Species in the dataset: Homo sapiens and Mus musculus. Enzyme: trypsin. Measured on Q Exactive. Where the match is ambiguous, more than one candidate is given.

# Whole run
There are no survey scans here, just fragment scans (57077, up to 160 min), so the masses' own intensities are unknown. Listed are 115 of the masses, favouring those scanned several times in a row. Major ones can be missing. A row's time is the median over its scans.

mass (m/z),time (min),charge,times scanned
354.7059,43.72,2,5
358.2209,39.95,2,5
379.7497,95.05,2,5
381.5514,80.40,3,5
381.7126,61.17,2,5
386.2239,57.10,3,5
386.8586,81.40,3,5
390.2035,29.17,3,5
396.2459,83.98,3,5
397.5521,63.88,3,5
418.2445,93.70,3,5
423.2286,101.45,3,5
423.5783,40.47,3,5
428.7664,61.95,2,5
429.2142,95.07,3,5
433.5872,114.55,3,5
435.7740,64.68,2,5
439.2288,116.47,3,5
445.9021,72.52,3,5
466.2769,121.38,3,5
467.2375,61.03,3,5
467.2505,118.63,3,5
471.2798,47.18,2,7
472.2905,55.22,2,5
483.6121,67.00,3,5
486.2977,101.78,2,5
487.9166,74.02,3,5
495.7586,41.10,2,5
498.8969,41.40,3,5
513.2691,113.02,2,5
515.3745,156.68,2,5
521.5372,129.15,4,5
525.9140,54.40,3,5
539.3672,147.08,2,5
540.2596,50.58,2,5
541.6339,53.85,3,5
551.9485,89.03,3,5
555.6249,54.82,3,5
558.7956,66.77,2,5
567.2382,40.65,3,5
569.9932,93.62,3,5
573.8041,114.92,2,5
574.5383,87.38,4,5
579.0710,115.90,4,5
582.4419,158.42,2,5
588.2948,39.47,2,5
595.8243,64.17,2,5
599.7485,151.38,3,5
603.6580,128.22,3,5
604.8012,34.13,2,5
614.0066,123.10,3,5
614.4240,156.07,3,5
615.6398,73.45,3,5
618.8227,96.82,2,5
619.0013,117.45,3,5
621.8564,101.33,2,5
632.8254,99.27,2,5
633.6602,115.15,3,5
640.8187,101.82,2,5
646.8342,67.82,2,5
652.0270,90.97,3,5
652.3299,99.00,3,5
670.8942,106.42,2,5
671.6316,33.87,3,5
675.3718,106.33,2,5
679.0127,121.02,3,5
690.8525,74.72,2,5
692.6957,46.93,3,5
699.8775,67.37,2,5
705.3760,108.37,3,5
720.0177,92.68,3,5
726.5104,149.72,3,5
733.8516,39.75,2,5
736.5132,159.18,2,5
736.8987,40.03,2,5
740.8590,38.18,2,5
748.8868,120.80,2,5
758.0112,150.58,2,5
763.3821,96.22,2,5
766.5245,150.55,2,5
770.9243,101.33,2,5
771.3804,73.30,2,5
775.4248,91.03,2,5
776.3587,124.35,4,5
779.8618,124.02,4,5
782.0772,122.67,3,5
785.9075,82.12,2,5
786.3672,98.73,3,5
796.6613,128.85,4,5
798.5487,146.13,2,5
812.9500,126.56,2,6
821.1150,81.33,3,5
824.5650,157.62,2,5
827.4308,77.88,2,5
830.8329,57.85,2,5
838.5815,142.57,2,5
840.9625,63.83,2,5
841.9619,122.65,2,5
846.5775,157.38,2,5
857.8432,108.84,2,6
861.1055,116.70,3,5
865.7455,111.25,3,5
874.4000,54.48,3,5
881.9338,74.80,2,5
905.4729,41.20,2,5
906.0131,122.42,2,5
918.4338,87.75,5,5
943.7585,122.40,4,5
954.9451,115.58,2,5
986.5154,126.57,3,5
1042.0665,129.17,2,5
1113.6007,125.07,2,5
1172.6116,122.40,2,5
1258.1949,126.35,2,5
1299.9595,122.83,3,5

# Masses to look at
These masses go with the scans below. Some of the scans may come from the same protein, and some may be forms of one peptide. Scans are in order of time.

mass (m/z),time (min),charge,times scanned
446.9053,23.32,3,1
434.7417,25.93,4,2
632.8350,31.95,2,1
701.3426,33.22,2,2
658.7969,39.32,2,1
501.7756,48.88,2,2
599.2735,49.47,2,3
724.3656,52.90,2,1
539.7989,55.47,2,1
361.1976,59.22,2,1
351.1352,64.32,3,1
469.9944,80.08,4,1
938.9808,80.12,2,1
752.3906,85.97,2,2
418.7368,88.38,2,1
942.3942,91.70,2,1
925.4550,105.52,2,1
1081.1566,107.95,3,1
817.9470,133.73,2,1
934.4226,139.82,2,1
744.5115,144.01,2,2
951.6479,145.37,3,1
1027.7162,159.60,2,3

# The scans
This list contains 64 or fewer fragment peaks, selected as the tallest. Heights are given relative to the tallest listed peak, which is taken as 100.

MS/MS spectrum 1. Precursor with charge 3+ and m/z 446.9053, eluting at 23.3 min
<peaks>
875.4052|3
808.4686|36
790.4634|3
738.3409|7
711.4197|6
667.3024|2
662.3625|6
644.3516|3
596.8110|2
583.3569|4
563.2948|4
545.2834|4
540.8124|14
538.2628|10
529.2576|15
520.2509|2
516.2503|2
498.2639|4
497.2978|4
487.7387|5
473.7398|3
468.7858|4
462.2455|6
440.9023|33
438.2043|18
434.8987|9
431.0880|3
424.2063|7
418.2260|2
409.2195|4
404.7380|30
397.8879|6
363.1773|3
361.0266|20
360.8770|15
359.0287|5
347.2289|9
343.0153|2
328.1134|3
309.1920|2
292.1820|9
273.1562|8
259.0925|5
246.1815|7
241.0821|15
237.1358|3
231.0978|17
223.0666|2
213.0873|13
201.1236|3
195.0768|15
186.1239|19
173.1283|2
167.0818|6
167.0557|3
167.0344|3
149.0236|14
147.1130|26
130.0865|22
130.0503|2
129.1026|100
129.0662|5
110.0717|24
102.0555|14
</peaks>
Explained peaks: y1 +K 147.11 | y2 +V 246.18 | y3 +T 347.23 | y5 +HV 583.36 | y5^2+ 292.18 | y7 +GA 711.42 | y8 +P 808.47 | y8^2+ 404.74 | y9^2+ +K 468.79 | y10^2+ +G 497.30 | y11^2+ +S 540.81 | y11^3+ 360.88 | b2 +EE 259.09 | y1-18 129.10 | y1-17 130.09 | y8-18 790.46 | b2-18 241.08 | b3-18 328.11 | b7-18 667.30 | b8-18 738.34 | b9-18 875.41 | b9-18^2+ 438.20 | b10-18^2+ 487.74 | b11-18^2+ 538.26 | a1 102.06 | a2 231.10 | prec-18^3+ 440.90 | internal GA 129.07 | internal VT-28 173.13 | internal GK 186.12 | internal VT 201.12 | internal HV 237.14 | internal SGK 273.16 | internal PGAH 363.18 | internal AHVT 409.22 | internal PGAHV 462.25 | internal PGAHVT 563.29 | imm H 110.07
Best candidate: EESGKPGAHVTVK
Reliability: very strong, 99%
Source protein: Heterogeneous nuclear ribonucleoproteins A2/B1 (HNRNPA2B1, P22626)

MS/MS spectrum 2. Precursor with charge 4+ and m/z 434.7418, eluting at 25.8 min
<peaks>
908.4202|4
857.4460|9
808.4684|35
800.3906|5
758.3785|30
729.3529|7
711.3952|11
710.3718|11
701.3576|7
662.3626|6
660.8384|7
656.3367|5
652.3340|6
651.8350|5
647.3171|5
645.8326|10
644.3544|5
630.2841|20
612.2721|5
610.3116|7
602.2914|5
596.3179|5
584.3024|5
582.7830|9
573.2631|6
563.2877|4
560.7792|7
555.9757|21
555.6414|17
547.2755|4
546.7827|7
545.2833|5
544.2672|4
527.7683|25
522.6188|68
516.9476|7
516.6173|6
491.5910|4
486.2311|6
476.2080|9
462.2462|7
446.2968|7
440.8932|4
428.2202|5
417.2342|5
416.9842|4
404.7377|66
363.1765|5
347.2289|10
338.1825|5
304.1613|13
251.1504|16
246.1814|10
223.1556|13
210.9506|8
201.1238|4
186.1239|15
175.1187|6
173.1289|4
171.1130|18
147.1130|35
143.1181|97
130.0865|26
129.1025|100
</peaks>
Relative to scan 1, this peptide measures about 397.24 Da heavier. Shared peaks include that scan's y1, y2, y3, y8 and y8^2+. Moved by the same mass: scan 1's b2 to 656.34 (b6 here).
Explained peaks: y1 +K 147.11 | y2 +V 246.18 | y3 +T 347.23 | y4 +V 446.30 | y8 808.47 | y8^2+ 404.74 | y15^3+ 522.62 | y16^3+ +V 555.64 | y16^4+ 416.98 | b2 +AV 171.11 | b6 656.34 | b8 +SG 800.39 | b13^2+ 645.83 | y1-18 129.10 | y1-17 130.09 | a2 143.12 | internal VT-28 173.13 | internal GK 186.12 | internal VT 201.12 | internal HVT 338.18 | internal PGAH 363.18 | internal PGAHV 462.25 | internal AREE 486.23 | y16^4+ isotope 417.23 | y16^3+ isotope 555.98
Best candidate: AVAREESGKPGAHVTVK
Reliability: very strong, 99%
Source protein: Heterogeneous nuclear ribonucleoproteins A2/B1 (HNRNPA2B1, P22626)

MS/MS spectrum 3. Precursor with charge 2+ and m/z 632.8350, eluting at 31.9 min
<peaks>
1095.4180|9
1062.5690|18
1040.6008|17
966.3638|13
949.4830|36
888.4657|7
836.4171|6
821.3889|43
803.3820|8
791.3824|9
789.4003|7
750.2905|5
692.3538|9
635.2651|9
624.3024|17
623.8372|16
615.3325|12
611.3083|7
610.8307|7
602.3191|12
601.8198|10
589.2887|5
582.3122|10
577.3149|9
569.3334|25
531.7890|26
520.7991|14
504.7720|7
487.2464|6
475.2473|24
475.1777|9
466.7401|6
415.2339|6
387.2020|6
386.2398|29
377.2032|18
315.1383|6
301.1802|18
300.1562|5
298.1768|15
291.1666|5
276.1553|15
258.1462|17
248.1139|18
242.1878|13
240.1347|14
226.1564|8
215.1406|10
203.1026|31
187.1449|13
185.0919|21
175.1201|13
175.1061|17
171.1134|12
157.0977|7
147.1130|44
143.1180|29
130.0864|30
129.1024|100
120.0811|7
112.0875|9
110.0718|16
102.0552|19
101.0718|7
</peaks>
Explained peaks: y1 +K 147.11 | y2 +E 276.16 | y3 +T 377.20 | y5 +TV 577.31 | y7 +ED 821.39 | y8 +K 949.48 | y8^2+ 475.25 | y9 +L 1062.57 | y9^2+ 531.79 | y10^2+ +T 582.31 | b2 +TT 203.10 | b7 789.40 | b8 +V 888.47 | y1-18 129.10 | y1-17 130.09 | y2-18 258.15 | y7-18 803.38 | b2-18 185.09 | b3-18 298.18 | a2 175.11 | internal TL-28 187.14 | internal TL 215.14 | internal LK 242.19 | imm E 102.06
Best candidate: TTLKEDTVTEK
Reliability: very strong, 99%
Source protein: Ubiquitin-conjugating enzyme E2 variant 3 (UEVLD, Q8IX04)

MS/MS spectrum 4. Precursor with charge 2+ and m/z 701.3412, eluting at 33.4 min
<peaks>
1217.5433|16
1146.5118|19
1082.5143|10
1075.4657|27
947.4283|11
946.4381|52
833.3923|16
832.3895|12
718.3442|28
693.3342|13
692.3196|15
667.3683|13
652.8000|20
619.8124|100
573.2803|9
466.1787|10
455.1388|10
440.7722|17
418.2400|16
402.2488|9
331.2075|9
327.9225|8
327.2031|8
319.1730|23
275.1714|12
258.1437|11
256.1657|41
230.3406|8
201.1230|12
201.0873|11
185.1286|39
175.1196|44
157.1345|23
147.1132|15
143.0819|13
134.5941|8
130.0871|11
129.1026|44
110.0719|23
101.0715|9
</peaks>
Explained peaks: y1 +R 175.12 | y3 +GV 331.21 | y4 +S 418.24 | y7 +GNE 718.34 | y8 +N 832.39 | y9 +N 946.44 | y10 +E 1075.47 | y11 +A 1146.51 | y12 +A 1217.54 | b2 +IA 185.13 | b3 +A 256.17 | b4 +A 327.20 | a2 157.13 | internal AA 143.08 | internal AE 201.09
Best candidate: IAAAENNGNESGVR
Reliability: very strong, 99%
Source protein: Interferon-induced helicase C domain-containing protein 1 (IFIH1, Q9BYX4)

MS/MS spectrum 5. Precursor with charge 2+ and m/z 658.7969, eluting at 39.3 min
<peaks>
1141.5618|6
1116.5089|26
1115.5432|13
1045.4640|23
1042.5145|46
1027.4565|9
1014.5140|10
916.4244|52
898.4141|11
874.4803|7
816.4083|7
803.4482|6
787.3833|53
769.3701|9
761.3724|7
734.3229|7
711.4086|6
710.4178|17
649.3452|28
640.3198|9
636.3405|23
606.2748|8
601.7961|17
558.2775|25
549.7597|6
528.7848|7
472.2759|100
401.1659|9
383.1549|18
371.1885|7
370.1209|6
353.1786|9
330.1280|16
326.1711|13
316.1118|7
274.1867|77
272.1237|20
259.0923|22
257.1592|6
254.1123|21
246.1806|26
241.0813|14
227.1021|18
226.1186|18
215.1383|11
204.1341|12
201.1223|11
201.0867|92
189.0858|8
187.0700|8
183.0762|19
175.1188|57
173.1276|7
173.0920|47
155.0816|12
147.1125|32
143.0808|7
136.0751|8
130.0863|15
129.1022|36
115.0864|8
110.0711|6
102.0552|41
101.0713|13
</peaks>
Explained peaks: y1 +K 147.11 | y2 +V 246.18 | y4 +PE 472.28 | y7 +EGE 787.38 | y8 +E 916.42 | y9 +E 1045.46 | y10 +A 1116.51 | b2 +EA 201.09 | b3 +A 272.12 | b4 +E 401.17 | y1-18 129.10 | y1-17 130.09 | y7-18 769.37 | y8-18 898.41 | y9-18 1027.46 | b2-18 183.08 | b3-18 254.11 | b4-18 383.15 | a1 102.06 | a2 173.09 | internal AA-28 115.09 | internal AA 143.08 | internal EG 187.07 | internal EP 227.10 | internal EE-18 241.08 | internal EE 259.09 | internal EEG 316.11 | internal PEV 326.17 | internal AEE 330.13
Best candidate: EAAEEEGEPEVK
Reliability: very strong, 99%
Source protein: Tyrosyl-DNA phosphodiesterase 2 (TDP2, O95551)

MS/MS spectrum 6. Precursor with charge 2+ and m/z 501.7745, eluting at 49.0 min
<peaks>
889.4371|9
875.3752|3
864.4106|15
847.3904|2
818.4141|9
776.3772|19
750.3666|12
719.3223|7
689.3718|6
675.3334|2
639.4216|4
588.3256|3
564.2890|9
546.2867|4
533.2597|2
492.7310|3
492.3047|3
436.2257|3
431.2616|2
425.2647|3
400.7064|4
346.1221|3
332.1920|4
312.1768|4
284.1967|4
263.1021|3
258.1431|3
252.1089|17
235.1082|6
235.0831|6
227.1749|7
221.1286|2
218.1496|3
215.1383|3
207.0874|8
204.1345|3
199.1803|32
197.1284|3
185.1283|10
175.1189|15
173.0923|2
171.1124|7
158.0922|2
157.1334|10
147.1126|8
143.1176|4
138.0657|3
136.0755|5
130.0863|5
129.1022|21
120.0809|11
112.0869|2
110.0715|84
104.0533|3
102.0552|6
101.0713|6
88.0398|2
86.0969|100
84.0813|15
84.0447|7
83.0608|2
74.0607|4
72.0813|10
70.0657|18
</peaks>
Explained peaks: y1 +K 147.11 | y2 +G 204.13 | y3 +Q 332.19 | y4 +V 431.26 | y5 +D 546.29 | y6 +E 675.33 | y7 +T 776.38 | b2 +LI 227.17 | y1-18 129.10 | y1-17 130.09 | y8-18^2+ 436.23 | a2 199.18 | internal TED 346.12 | imm V 72.08 | imm T 74.06 | imm E-18 84.04 | imm K-17 84.08 | imm L/I 86.10 | imm D 88.04 | imm Q 101.07 | imm E 102.06
Best candidate: LITEDVQGK
Reliability: strong, 85%
Next best: other - very weak, 15%
Source protein: Small ribosomal subunit protein eS1 (RPS3A, P61247)

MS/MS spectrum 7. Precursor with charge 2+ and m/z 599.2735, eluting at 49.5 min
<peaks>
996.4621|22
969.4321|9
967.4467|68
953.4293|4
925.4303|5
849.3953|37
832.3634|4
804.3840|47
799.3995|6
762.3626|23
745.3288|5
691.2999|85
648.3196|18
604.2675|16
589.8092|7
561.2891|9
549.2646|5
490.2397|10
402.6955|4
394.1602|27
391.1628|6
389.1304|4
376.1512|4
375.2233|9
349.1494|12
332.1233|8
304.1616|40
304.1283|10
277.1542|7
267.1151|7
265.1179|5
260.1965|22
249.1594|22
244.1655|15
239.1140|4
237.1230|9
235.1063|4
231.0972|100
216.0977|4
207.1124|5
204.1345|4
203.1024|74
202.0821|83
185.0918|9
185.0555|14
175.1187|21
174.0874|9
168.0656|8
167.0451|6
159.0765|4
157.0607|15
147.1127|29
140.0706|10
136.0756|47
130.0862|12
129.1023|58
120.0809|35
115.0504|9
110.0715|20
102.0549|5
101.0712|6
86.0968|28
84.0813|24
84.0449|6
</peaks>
Explained peaks: y1 +K 147.11 | y2 +I 260.20 | y3 +D 375.22 | y5 +AD 561.29 | y6 +S 648.32 | y7 +N 762.36 | y8 +S 849.40 | y9 +F 996.46 | b2 +SN 202.08 | b3 +F 349.15 | y1-18 129.10 | y1-17 130.09 | y7-17 745.33 | y8-17 832.36 | b2-17 185.06 | b3-17 332.12 | a2 174.09 | internal SADD 389.13 | imm K-17 84.08 | imm L/I 86.10 | imm F 120.08
Best candidate: SNFSNSADDIK
Reliability: very strong, 99%
Source protein: Chromobox protein homolog 5 (CBX5, P45973)
Likely interfering peptide: TEYLSNADER, charge 2, m/z 599.27; its peaks: y1 175.12 | b2 231.10 | y2 304.16 | b3 394.16 | y5 604.27 | y6 691.30 | y7 804.38 | y8 967.45

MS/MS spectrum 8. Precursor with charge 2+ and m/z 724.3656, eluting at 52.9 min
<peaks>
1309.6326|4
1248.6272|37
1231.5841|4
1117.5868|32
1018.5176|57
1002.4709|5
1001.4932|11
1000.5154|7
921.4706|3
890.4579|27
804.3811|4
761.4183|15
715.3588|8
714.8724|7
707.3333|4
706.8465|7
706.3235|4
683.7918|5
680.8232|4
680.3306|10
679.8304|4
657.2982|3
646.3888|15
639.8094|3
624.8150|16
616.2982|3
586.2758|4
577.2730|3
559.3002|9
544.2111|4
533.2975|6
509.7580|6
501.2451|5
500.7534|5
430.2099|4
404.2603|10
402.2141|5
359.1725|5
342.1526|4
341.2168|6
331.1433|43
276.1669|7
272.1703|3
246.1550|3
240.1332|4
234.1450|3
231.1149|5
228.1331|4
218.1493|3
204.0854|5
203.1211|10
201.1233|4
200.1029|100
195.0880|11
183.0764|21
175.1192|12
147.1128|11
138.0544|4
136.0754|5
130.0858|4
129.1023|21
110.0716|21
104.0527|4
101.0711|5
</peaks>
Explained peaks: y1 +R 175.12 | y2 +T 276.17 | y3 +K 404.26 | y5 +LE 646.39 | y6 +D 761.42 | y7 +E 890.46 | y8 +Q 1018.52 | y8^2+ 509.76 | y9 +V 1117.59 | y9^2+ 559.30 | y10 +M 1248.63 | y10^2+ 624.82 | b2 +AQ 200.10 | b3 +M 331.14 | b4 +V 430.21 | y8-18 1000.52 | y8-17 1001.49 | y8-18^2+ 500.75 | y8-17^2+ 501.25 | y10-17^2+ 616.30 | y11-17^2+ 680.33 | b2-17 183.08 | a4 402.21 | prec-18^2+ 715.36 | internal MV-28 203.12 | internal VQ 228.13 | internal MV 231.11 | internal QMV 359.17 | imm Q 101.07 | imm M 104.05
Best candidate: AQMVQEDLEKTR
Reliability: very strong, 99%
Source protein: Moesin (MSN, P26038)

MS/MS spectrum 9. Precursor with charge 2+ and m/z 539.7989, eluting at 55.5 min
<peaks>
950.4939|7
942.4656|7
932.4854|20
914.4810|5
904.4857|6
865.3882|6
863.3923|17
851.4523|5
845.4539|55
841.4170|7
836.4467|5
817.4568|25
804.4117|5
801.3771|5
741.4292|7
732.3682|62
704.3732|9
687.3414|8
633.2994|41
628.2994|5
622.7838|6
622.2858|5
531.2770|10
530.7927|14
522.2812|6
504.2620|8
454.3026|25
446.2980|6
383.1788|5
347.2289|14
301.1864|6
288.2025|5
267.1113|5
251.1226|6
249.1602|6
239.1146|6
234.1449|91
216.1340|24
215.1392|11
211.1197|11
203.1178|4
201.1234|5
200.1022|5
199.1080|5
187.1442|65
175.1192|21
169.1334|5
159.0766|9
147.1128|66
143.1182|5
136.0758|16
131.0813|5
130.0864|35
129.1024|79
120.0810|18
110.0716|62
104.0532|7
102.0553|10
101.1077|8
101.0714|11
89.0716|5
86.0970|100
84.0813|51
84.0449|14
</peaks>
Explained peaks: y1 +K 147.11 | y2 +S 234.14 | y3 +L 347.23 | y4 +V 446.30 | y7 +FEE 851.45 | b4 504.26 | b5 +E 633.30 | b6 +V 732.37 | b7 +L 845.45 | b8 +S 932.49 | y1-18 129.10 | y1-17 130.09 | y2-18 216.13 | y4-17^2+ 215.14 | b2-17 211.12 | b8-18 914.48 | a6 704.37 | a7 817.46 | a8 904.49 | prec-18^2+ 530.79 | internal LS 201.12 | imm E-18 84.04 | imm K-17 84.08 | imm L/I 86.10 | imm K 101.11 | imm E 102.06 | imm F 120.08
Best candidate: ARFEEVLSK
Reliability: very strong, 99%
Source protein: Protein Niban 2 (NIBAN2, Q96TA1)

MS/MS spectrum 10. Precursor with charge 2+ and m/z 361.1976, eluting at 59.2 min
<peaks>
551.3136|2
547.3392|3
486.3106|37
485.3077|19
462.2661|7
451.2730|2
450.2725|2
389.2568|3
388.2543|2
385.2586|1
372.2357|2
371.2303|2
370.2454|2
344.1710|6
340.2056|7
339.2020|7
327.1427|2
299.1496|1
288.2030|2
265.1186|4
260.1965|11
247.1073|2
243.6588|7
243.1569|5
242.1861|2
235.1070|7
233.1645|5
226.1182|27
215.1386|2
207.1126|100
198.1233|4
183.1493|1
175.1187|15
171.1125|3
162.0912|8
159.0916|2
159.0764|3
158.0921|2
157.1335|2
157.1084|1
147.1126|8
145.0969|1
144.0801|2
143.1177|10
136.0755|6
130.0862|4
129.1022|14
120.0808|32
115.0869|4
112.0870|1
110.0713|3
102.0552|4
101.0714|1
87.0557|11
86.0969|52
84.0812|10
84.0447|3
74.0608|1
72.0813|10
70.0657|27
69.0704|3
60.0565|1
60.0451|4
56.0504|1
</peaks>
Explained peaks: y1 +R 175.12 | y2 +L 288.20 | y4 +SS 462.27 | b2 +SA 159.08 | y1-18 157.11 | y1-17 158.09 | a1 60.05 | imm T 74.06 | imm L/I 86.10 | imm R-17 112.09
Best candidate: SATSSLR
Reliability: strong, 90%
Source protein: Chromatin-remodeling ATPase INO80 (INO80, Q9ULG1)

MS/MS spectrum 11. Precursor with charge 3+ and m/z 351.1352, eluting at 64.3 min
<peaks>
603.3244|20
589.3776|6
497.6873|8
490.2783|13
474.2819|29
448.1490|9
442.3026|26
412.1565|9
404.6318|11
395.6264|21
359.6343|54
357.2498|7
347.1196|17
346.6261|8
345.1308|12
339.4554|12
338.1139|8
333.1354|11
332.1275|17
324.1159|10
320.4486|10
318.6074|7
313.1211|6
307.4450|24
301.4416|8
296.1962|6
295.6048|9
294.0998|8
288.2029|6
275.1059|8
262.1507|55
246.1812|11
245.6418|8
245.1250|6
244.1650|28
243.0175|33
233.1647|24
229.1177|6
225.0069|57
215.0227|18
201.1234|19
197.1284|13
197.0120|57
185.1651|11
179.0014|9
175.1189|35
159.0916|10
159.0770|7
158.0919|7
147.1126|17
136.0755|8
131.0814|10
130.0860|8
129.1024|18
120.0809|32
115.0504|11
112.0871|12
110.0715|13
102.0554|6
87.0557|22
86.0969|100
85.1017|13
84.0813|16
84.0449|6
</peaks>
Explained peaks: y1 +R 175.12 | y2 +S 262.15 | y7^2+ 412.16 | y7^3+ 275.11 | y8^3+ +N 313.12 | y9^2+ +G 497.69 | y9^3+ 332.13 | b2 +GG 115.05 | y1-17 158.09 | y2-17 245.13 | a2 87.06 | prec-18^3+ 345.13 | imm R-17 112.09 | imm F 120.08
Best candidate: GGNFGFGDSR with a calcium ion in place of two protons (+37.947 Da) (unlocalised)
Reliability: moderate, 70%
Next best: other - very weak, 30%
Source protein: Heterogeneous nuclear ribonucleoproteins A2/B1 (HNRNPA2B1, P22626), if the peptide is right

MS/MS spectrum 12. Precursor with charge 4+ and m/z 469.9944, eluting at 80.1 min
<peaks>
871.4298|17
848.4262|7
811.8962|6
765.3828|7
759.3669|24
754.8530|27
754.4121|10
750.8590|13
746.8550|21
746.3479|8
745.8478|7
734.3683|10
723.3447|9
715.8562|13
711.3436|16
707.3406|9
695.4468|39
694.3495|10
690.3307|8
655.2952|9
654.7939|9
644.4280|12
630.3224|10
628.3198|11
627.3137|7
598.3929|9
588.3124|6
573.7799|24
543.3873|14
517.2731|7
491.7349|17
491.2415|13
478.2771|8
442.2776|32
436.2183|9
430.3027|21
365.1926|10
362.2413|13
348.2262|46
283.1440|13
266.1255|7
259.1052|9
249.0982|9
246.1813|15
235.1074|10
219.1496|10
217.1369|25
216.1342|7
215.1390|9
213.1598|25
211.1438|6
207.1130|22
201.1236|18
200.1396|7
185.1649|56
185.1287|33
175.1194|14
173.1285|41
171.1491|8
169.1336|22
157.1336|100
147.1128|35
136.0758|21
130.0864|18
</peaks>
Explained peaks: y1 +K 147.11 | y3 +SK 362.24 | y6 +QED 734.37 | y7 +H 871.43 | y7^2+ 436.22 | y9^2+ +FQ 573.78 | y10^2+ +L 630.32 | y12^2+ +GN 715.86 | y13^2+ +S 759.37 | b2 +IV 213.16 | y1-17 130.09 | y8-18^2+ 491.24 | y8-17^2+ 491.73 | y12-17^2+ 707.34 | y13-17^2+ 750.86 | a2 185.16 | internal SGN 259.11
Best candidate: IVFSGNLFQHQEDSKK
Reliability: very strong, 99%
Source protein: Protein Niban 2 (NIBAN2, Q96TA1)

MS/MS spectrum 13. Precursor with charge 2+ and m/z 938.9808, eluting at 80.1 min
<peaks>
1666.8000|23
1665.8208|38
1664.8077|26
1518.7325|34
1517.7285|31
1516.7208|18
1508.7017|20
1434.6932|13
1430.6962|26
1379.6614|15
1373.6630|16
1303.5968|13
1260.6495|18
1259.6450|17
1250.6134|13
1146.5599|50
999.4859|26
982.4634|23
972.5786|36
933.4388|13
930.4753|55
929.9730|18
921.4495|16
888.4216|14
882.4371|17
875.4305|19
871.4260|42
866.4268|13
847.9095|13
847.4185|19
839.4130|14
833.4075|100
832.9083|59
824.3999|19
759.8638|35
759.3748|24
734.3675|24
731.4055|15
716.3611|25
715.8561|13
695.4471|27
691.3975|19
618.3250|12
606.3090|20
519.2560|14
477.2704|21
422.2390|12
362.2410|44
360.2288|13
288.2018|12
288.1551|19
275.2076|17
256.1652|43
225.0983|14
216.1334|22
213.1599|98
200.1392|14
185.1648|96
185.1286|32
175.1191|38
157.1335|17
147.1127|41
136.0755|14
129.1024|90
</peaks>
The same neutral mass as scan 12, in a different charge state and at about the same time. The peaks in common include that scan's b2, y1, y3, y6, y7, y12^2+ and y13^2+.
Explained peaks: y1 +K 147.11 | y2 +K 275.21 | y3 +S 362.24 | y4 +D 477.27 | y5 +E 606.31 | y6 +Q 734.37 | y7 +H 871.43 | y8 +Q 999.49 | y9 +F 1146.56 | y10 +L 1259.65 | y11 +N 1373.66 | y12 +G 1430.70 | y12^2+ 715.86 | y13 +S 1517.73 | y13^2+ 759.37 | y14 +F 1664.81 | y14^2+ 832.91 | y15^2+ +V 882.44 | b2 +IV 213.16 | b3 +F 360.23 | b6 +SGN 618.33 | b7 +L 731.41 | y1-18 129.10 | y6-18 716.36 | y8-17 982.46 | y14-17^2+ 824.40 | a2 185.16 | prec-18^2+ 929.97 | prec-17^2+ 930.48 | internal SK 216.13 | y14^2+ isotope 833.41 | y10 isotope 1260.65 | y13 isotope 1518.73 | y14 isotope 1665.82
Best candidate: IVFSGNLFQHQEDSKK
Reliability: very strong, 99%
Source protein: Protein Niban 2 (NIBAN2, Q96TA1)

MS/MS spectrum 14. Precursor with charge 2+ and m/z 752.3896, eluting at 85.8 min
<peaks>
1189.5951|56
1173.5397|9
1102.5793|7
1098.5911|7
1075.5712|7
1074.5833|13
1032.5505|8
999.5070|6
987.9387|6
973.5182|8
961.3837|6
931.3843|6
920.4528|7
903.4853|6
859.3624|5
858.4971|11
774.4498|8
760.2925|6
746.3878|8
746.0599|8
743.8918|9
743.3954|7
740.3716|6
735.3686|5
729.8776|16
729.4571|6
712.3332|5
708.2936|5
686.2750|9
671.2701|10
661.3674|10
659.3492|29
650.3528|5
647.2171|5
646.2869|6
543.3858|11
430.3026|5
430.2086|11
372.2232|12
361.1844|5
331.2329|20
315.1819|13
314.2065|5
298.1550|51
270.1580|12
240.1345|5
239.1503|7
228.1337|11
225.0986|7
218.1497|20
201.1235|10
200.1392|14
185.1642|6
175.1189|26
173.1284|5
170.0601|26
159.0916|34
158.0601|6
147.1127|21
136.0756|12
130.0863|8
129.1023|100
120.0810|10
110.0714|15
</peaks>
Explained peaks: y1 +K 147.11 | y2 +A 218.15 | y3 +L 331.23 | y4 +V 430.30 | y5 +L 543.39 | y7 +AD 729.46 | y8 +E 858.50 | y9 +D 973.52 | y11 +DT 1189.60 | y12^2+ +K 659.35 | b2 +WK 315.18 | b3 +D 430.21 | b5 +TD 646.29 | b8 +EAD 961.38 | b10 +LV 1173.54 | y1-18 129.10 | y1-17 130.09 | y2-18 200.14 | y2-17 201.12 | y3-17 314.21 | b2-17 298.16 | imm W 159.09
Best candidate: WKDTDEADLVLAK
Reliability: very strong, 99%
Source protein: Chromobox protein homolog 5 (CBX5, P45973)

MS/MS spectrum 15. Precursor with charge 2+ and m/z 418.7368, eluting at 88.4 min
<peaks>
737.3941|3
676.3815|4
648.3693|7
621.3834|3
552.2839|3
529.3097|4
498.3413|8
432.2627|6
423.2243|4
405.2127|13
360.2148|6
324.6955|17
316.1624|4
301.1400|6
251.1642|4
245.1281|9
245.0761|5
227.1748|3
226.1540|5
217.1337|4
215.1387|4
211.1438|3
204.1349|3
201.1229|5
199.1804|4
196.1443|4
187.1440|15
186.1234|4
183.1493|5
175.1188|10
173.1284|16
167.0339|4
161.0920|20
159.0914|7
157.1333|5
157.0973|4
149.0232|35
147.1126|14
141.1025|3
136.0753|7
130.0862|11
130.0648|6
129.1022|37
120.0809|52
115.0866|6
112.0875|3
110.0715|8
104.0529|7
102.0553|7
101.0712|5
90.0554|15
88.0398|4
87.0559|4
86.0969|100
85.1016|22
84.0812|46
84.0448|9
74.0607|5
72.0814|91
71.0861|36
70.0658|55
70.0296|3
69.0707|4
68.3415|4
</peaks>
Explained peaks: y1 +A 90.06 | y2 +A 161.09 | y4 +PF 405.21 | y5 +F 552.28 | y7 +GK 737.39 | b2 +VG 157.10 | b4 +KF 432.26 | b5 +P 529.31 | b6 +F 676.38 | a2 129.10 | imm P 70.07 | imm V 72.08 | imm K-17 84.08 | imm F 120.08
Best candidate: VGKFPFAA
Reliability: strong, 85%
Next best: other - very weak, 15%
Source protein: Dihydrolipoyl dehydrogenase, mitochondrial (DLD, P09622)

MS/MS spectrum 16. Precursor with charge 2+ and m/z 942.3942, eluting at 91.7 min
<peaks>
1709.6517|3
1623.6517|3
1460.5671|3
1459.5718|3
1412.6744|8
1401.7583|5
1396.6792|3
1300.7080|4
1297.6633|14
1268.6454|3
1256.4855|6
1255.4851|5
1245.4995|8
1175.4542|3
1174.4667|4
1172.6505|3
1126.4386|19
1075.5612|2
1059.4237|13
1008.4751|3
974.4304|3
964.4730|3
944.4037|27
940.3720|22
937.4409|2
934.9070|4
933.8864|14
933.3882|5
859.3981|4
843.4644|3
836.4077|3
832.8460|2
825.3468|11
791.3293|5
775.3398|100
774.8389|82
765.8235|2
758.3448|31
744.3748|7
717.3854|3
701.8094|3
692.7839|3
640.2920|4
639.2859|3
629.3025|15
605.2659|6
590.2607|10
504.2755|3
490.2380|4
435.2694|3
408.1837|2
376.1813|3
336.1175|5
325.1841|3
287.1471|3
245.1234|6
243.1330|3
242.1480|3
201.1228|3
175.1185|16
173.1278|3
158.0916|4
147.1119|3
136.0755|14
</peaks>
Explained peaks: y1 +R 175.12 | y5 629.30 | y6 +E 758.34 | y8 +AD 944.40 | y9 +D 1059.42 | y10 +D 1174.47 | y11 +A 1245.50 | y13^2+ +FR 774.84 | b3 +YGD 336.12 | b5 +FR 639.29 | b7 +AD 825.35 | b8 +D 940.37 | b10 +AD 1126.44 | b11 +E 1255.49 | b13 +FG 1459.57 | b15 +YS 1709.65 | y1-17 158.09 | y2-17 245.12 | y3-17 408.18 | y13-18^2+ 765.82 | prec-18^2+ 933.39 | prec-17^2+ 933.89 | internal DFRA 490.24 | imm Y 136.08 | y13^2+ isotope 775.34 | b11 isotope 1256.49 | b13 isotope 1460.57
Best candidate: YGDFRADDADEFGYSR
Reliability: very strong, 99%
Source protein: Staphylococcal nuclease domain-containing protein 1 (SND1, Q7KZF4)

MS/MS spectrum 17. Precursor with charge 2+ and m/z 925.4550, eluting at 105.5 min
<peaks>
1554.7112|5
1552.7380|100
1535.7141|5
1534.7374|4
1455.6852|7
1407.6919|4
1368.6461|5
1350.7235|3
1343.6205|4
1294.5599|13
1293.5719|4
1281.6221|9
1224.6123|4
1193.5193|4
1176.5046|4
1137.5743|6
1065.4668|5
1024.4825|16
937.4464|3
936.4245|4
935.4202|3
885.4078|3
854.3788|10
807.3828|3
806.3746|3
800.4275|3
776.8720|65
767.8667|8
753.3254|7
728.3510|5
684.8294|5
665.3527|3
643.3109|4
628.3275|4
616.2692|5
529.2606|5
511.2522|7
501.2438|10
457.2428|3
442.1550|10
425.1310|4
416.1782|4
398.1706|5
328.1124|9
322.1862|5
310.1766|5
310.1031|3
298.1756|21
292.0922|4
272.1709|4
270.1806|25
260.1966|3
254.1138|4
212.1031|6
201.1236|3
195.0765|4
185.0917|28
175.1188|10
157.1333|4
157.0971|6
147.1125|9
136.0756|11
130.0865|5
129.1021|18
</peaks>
Explained peaks: y1 +R 175.12 | y3 +YY 501.24 | y4 +D 616.27 | y5 +H 753.33 | y6 +T 854.38 | y8 +VA 1024.48 | y9 +L 1137.57 | y11 +GS 1281.62 | y12 +S 1368.65 | y12^2+ 684.83 | y13 +S 1455.69 | y13^2+ 728.35 | y14 +P 1552.74 | y14^2+ 776.87 | b2 +[+42.0106]-AA 185.09 | b3 +I 298.18 | y14-18 1534.74 | y14-17 1535.71 | y14-18^2+ 767.87 | a2 157.10 | a3 270.18 | internal SL 201.12 | internal PSSGS 416.18 | internal PSSGSL 529.26 | imm Y 136.08
Best candidate: [+42.0106]-AAIPSSGSLVATHDYYR
Reliability: very strong, 99%
Source protein: Pancreatic progenitor cell differentiation and proliferation factor (PPDPF, Q9H3Y8)
Likely interfering peptide: NPDDITQEEYGEFYK, charge 2, m/z 924.40; its peaks: y1 147.11 | b2 212.10 | y2 310.18 | b4 442.16 | y3 457.24 | y5 643.31 | y6 806.37

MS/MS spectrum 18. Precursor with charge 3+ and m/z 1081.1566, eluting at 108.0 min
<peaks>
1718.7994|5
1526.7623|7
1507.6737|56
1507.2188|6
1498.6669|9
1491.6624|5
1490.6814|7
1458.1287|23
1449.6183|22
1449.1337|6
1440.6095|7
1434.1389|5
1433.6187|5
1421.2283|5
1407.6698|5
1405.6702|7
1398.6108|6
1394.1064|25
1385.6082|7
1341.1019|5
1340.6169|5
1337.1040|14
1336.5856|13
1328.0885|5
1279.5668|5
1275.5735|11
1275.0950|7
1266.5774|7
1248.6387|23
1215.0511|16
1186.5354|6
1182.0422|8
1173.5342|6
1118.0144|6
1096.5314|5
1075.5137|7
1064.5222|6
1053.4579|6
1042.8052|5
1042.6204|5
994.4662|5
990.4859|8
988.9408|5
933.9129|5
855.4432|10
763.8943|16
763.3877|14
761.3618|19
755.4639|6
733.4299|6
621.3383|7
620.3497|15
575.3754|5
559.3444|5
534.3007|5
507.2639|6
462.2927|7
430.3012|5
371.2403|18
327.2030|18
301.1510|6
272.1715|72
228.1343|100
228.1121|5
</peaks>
Explained peaks: none made
Best candidate: no confident match

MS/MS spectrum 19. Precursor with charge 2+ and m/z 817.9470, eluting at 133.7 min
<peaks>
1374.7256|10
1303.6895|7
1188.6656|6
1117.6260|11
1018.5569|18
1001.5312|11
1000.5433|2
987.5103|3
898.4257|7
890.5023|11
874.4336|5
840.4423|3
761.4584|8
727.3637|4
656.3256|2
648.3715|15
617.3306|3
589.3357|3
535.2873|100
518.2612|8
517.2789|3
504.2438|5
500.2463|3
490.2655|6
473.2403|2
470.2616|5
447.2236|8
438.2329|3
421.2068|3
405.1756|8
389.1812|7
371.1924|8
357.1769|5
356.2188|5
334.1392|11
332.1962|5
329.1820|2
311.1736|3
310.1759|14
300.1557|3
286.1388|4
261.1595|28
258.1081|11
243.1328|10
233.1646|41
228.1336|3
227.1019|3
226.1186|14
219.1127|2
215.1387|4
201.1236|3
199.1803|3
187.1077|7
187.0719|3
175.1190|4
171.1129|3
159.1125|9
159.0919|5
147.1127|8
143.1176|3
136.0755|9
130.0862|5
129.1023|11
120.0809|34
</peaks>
Explained peaks: y1 +K 147.11 | y2 +Y 310.18 | y3 +Q 438.23 | y4 +P 535.29 | y5 +L 648.37 | y6 +L 761.46 | y7 +E 890.50 | y8 +Q 1018.56 | y9 +V 1117.63 | y10 +A 1188.67 | y11 +D 1303.69 | y12 +A 1374.73 | b2 +LF 261.16 | b3 +A 332.20 | b4 +D 447.22 | b5 +A 518.26 | b6 +V 617.33 | b8 +QE 874.43 | b9 +L 987.51 | y1-18 129.10 | y1-17 130.09 | y3-17 421.21 | y4-18 517.28 | y8-18 1000.54 | y8-17 1001.53 | b5-18 500.25 | a2 233.16 | a5 490.27 | a6 589.34 | internal AV-28 143.12 | internal AV 171.11 | internal AD 187.07 | internal EL-28 215.14 | internal FA 219.11 | internal PQ 226.12 | internal VQ 228.13 | internal EL 243.13 | internal QE 258.11 | internal DAV 286.14 | internal FAD 334.14 | internal ELL 356.22 | internal VQE 357.18 | internal QEL 371.19 | internal PQY 389.18 | internal FADA 405.18 | internal VQEL 470.26 | imm F 120.08 | imm Y 136.08
Best candidate: LFADAVQELLPQYK
Reliability: very strong, 99%
Source protein: DNA replication licensing factor MCM7 (MCM7, P33993)

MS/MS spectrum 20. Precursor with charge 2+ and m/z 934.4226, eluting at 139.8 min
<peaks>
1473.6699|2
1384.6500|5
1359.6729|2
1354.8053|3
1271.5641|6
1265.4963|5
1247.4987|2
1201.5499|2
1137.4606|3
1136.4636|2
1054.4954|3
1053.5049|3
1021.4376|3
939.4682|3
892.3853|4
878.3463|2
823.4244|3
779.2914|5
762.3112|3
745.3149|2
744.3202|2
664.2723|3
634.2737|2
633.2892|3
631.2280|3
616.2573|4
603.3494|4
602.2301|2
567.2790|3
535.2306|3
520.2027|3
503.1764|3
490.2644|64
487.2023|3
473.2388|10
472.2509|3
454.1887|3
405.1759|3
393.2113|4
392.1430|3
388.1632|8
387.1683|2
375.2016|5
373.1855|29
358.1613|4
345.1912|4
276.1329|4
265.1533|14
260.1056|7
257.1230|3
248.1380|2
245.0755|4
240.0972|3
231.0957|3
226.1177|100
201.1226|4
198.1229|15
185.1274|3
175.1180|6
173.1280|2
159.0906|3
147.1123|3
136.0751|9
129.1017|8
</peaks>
Explained peaks: y2 +FV 265.15 | y3 +Q 393.21 | y4 +P 490.26 | y5 +I 603.35 | b2 +MQ 260.11 | b3 +Q 388.16 | b4 +F 535.23 | b5 +E 664.27 | b6 +D 779.29 | b7 +L 892.39 | b8 +E 1021.44 | b9 +D 1136.46 | b10 +E 1265.50 | y3-18 375.20 | y4-18 472.25 | y4-17 473.24 | b10-18 1247.50 | internal EDL 358.16 | internal PQF 373.19 | internal QFE-18 387.17 | internal FED 392.14 | internal QFE 405.18 | internal EDLE 487.20 | internal QFED 520.20 | b9 isotope 1137.46
Best candidate: MQQFEDLEDEIPQFV
Reliability: very strong, 99%
Source protein: Rho GTPase-activating protein 29 (Arhgap29, Q8CGF1, Mus musculus)

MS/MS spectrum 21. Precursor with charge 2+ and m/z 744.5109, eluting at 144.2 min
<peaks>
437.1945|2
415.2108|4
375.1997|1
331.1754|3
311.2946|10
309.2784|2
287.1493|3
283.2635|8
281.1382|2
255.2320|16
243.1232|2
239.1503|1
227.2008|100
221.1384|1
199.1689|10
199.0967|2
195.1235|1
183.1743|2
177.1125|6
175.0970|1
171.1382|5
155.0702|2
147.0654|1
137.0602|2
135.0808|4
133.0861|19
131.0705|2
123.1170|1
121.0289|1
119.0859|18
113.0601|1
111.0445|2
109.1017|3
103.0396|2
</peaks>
Explained peaks: none made
Best candidate: no confident match

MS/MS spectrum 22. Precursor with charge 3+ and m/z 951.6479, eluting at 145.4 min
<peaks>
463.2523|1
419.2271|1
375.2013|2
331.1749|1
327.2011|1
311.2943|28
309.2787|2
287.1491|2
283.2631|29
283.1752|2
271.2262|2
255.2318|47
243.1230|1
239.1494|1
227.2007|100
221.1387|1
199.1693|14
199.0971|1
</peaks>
Explained peaks: none made
Best candidate: unidentified

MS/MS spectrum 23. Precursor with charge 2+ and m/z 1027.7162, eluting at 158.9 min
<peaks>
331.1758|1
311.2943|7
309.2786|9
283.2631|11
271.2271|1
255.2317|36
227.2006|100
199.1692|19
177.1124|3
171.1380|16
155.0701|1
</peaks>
Explained peaks: none made
Best candidate: not identified

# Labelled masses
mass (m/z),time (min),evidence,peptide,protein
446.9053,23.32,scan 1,EESGKPGAHVTVK,HNRNPA2B1
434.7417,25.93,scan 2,AVAREESGKPGAHVTVK,HNRNPA2B1
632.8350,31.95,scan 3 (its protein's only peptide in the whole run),TTLKEDTVTEK,UEVLD (rests on one peptide)
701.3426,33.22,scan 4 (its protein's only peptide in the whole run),IAAAENNGNESGVR,IFIH1 (rests on one peptide)
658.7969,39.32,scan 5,EAAEEEGEPEVK,TDP2
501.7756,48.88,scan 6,LITEDVQGK,RPS3A
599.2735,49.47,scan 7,SNFSNSADDIK,CBX5
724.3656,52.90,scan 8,AQMVQEDLEKTR,MSN
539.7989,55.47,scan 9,ARFEEVLSK,NIBAN2
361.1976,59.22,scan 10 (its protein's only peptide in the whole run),SATSSLR,INO80 (rests on one peptide)
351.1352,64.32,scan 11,GGNFGFGDSR with a calcium ion in place of two protons (+37.947 Da) (unlocalised) (uncertain),"HNRNPA2B1, if the peptide is right"
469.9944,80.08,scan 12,IVFSGNLFQHQEDSKK,NIBAN2
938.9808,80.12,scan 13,IVFSGNLFQHQEDSKK,NIBAN2
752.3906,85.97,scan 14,WKDTDEADLVLAK,CBX5
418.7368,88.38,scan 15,VGKFPFAA,DLD
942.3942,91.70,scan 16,YGDFRADDADEFGYSR,SND1
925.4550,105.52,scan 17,[+42.0106]-AAIPSSGSLVATHDYYR,PPDPF
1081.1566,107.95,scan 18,unlabelled,-
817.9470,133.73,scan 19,LFADAVQELLPQYK,MCM7
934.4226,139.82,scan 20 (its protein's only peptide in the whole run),MQQFEDLEDEIPQFV,Arhgap29 (rests on one peptide)
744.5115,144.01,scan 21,unlabelled,-
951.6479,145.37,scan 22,unlabelled,-
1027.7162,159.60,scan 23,unlabelled,-

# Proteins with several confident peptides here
- Scans 1 and 2: 2 peptides of Heterogeneous nuclear ribonucleoproteins A2/B1 (HNRNPA2B1, P22626). These scans cover residues 96-112 of its 353 residues. Scan 11 may belong here too.
- Scans 7 and 14: 2 peptides of Chromobox protein homolog 5 (CBX5, P45973). These scans cover residues 92-102 and 142-154 of its 191 residues.
- Scans 9, 12 and 13: 2 peptides of Protein Niban 2 (NIBAN2, Q96TA1). These scans cover residues 69-84 and 285-293 of its 746 residues.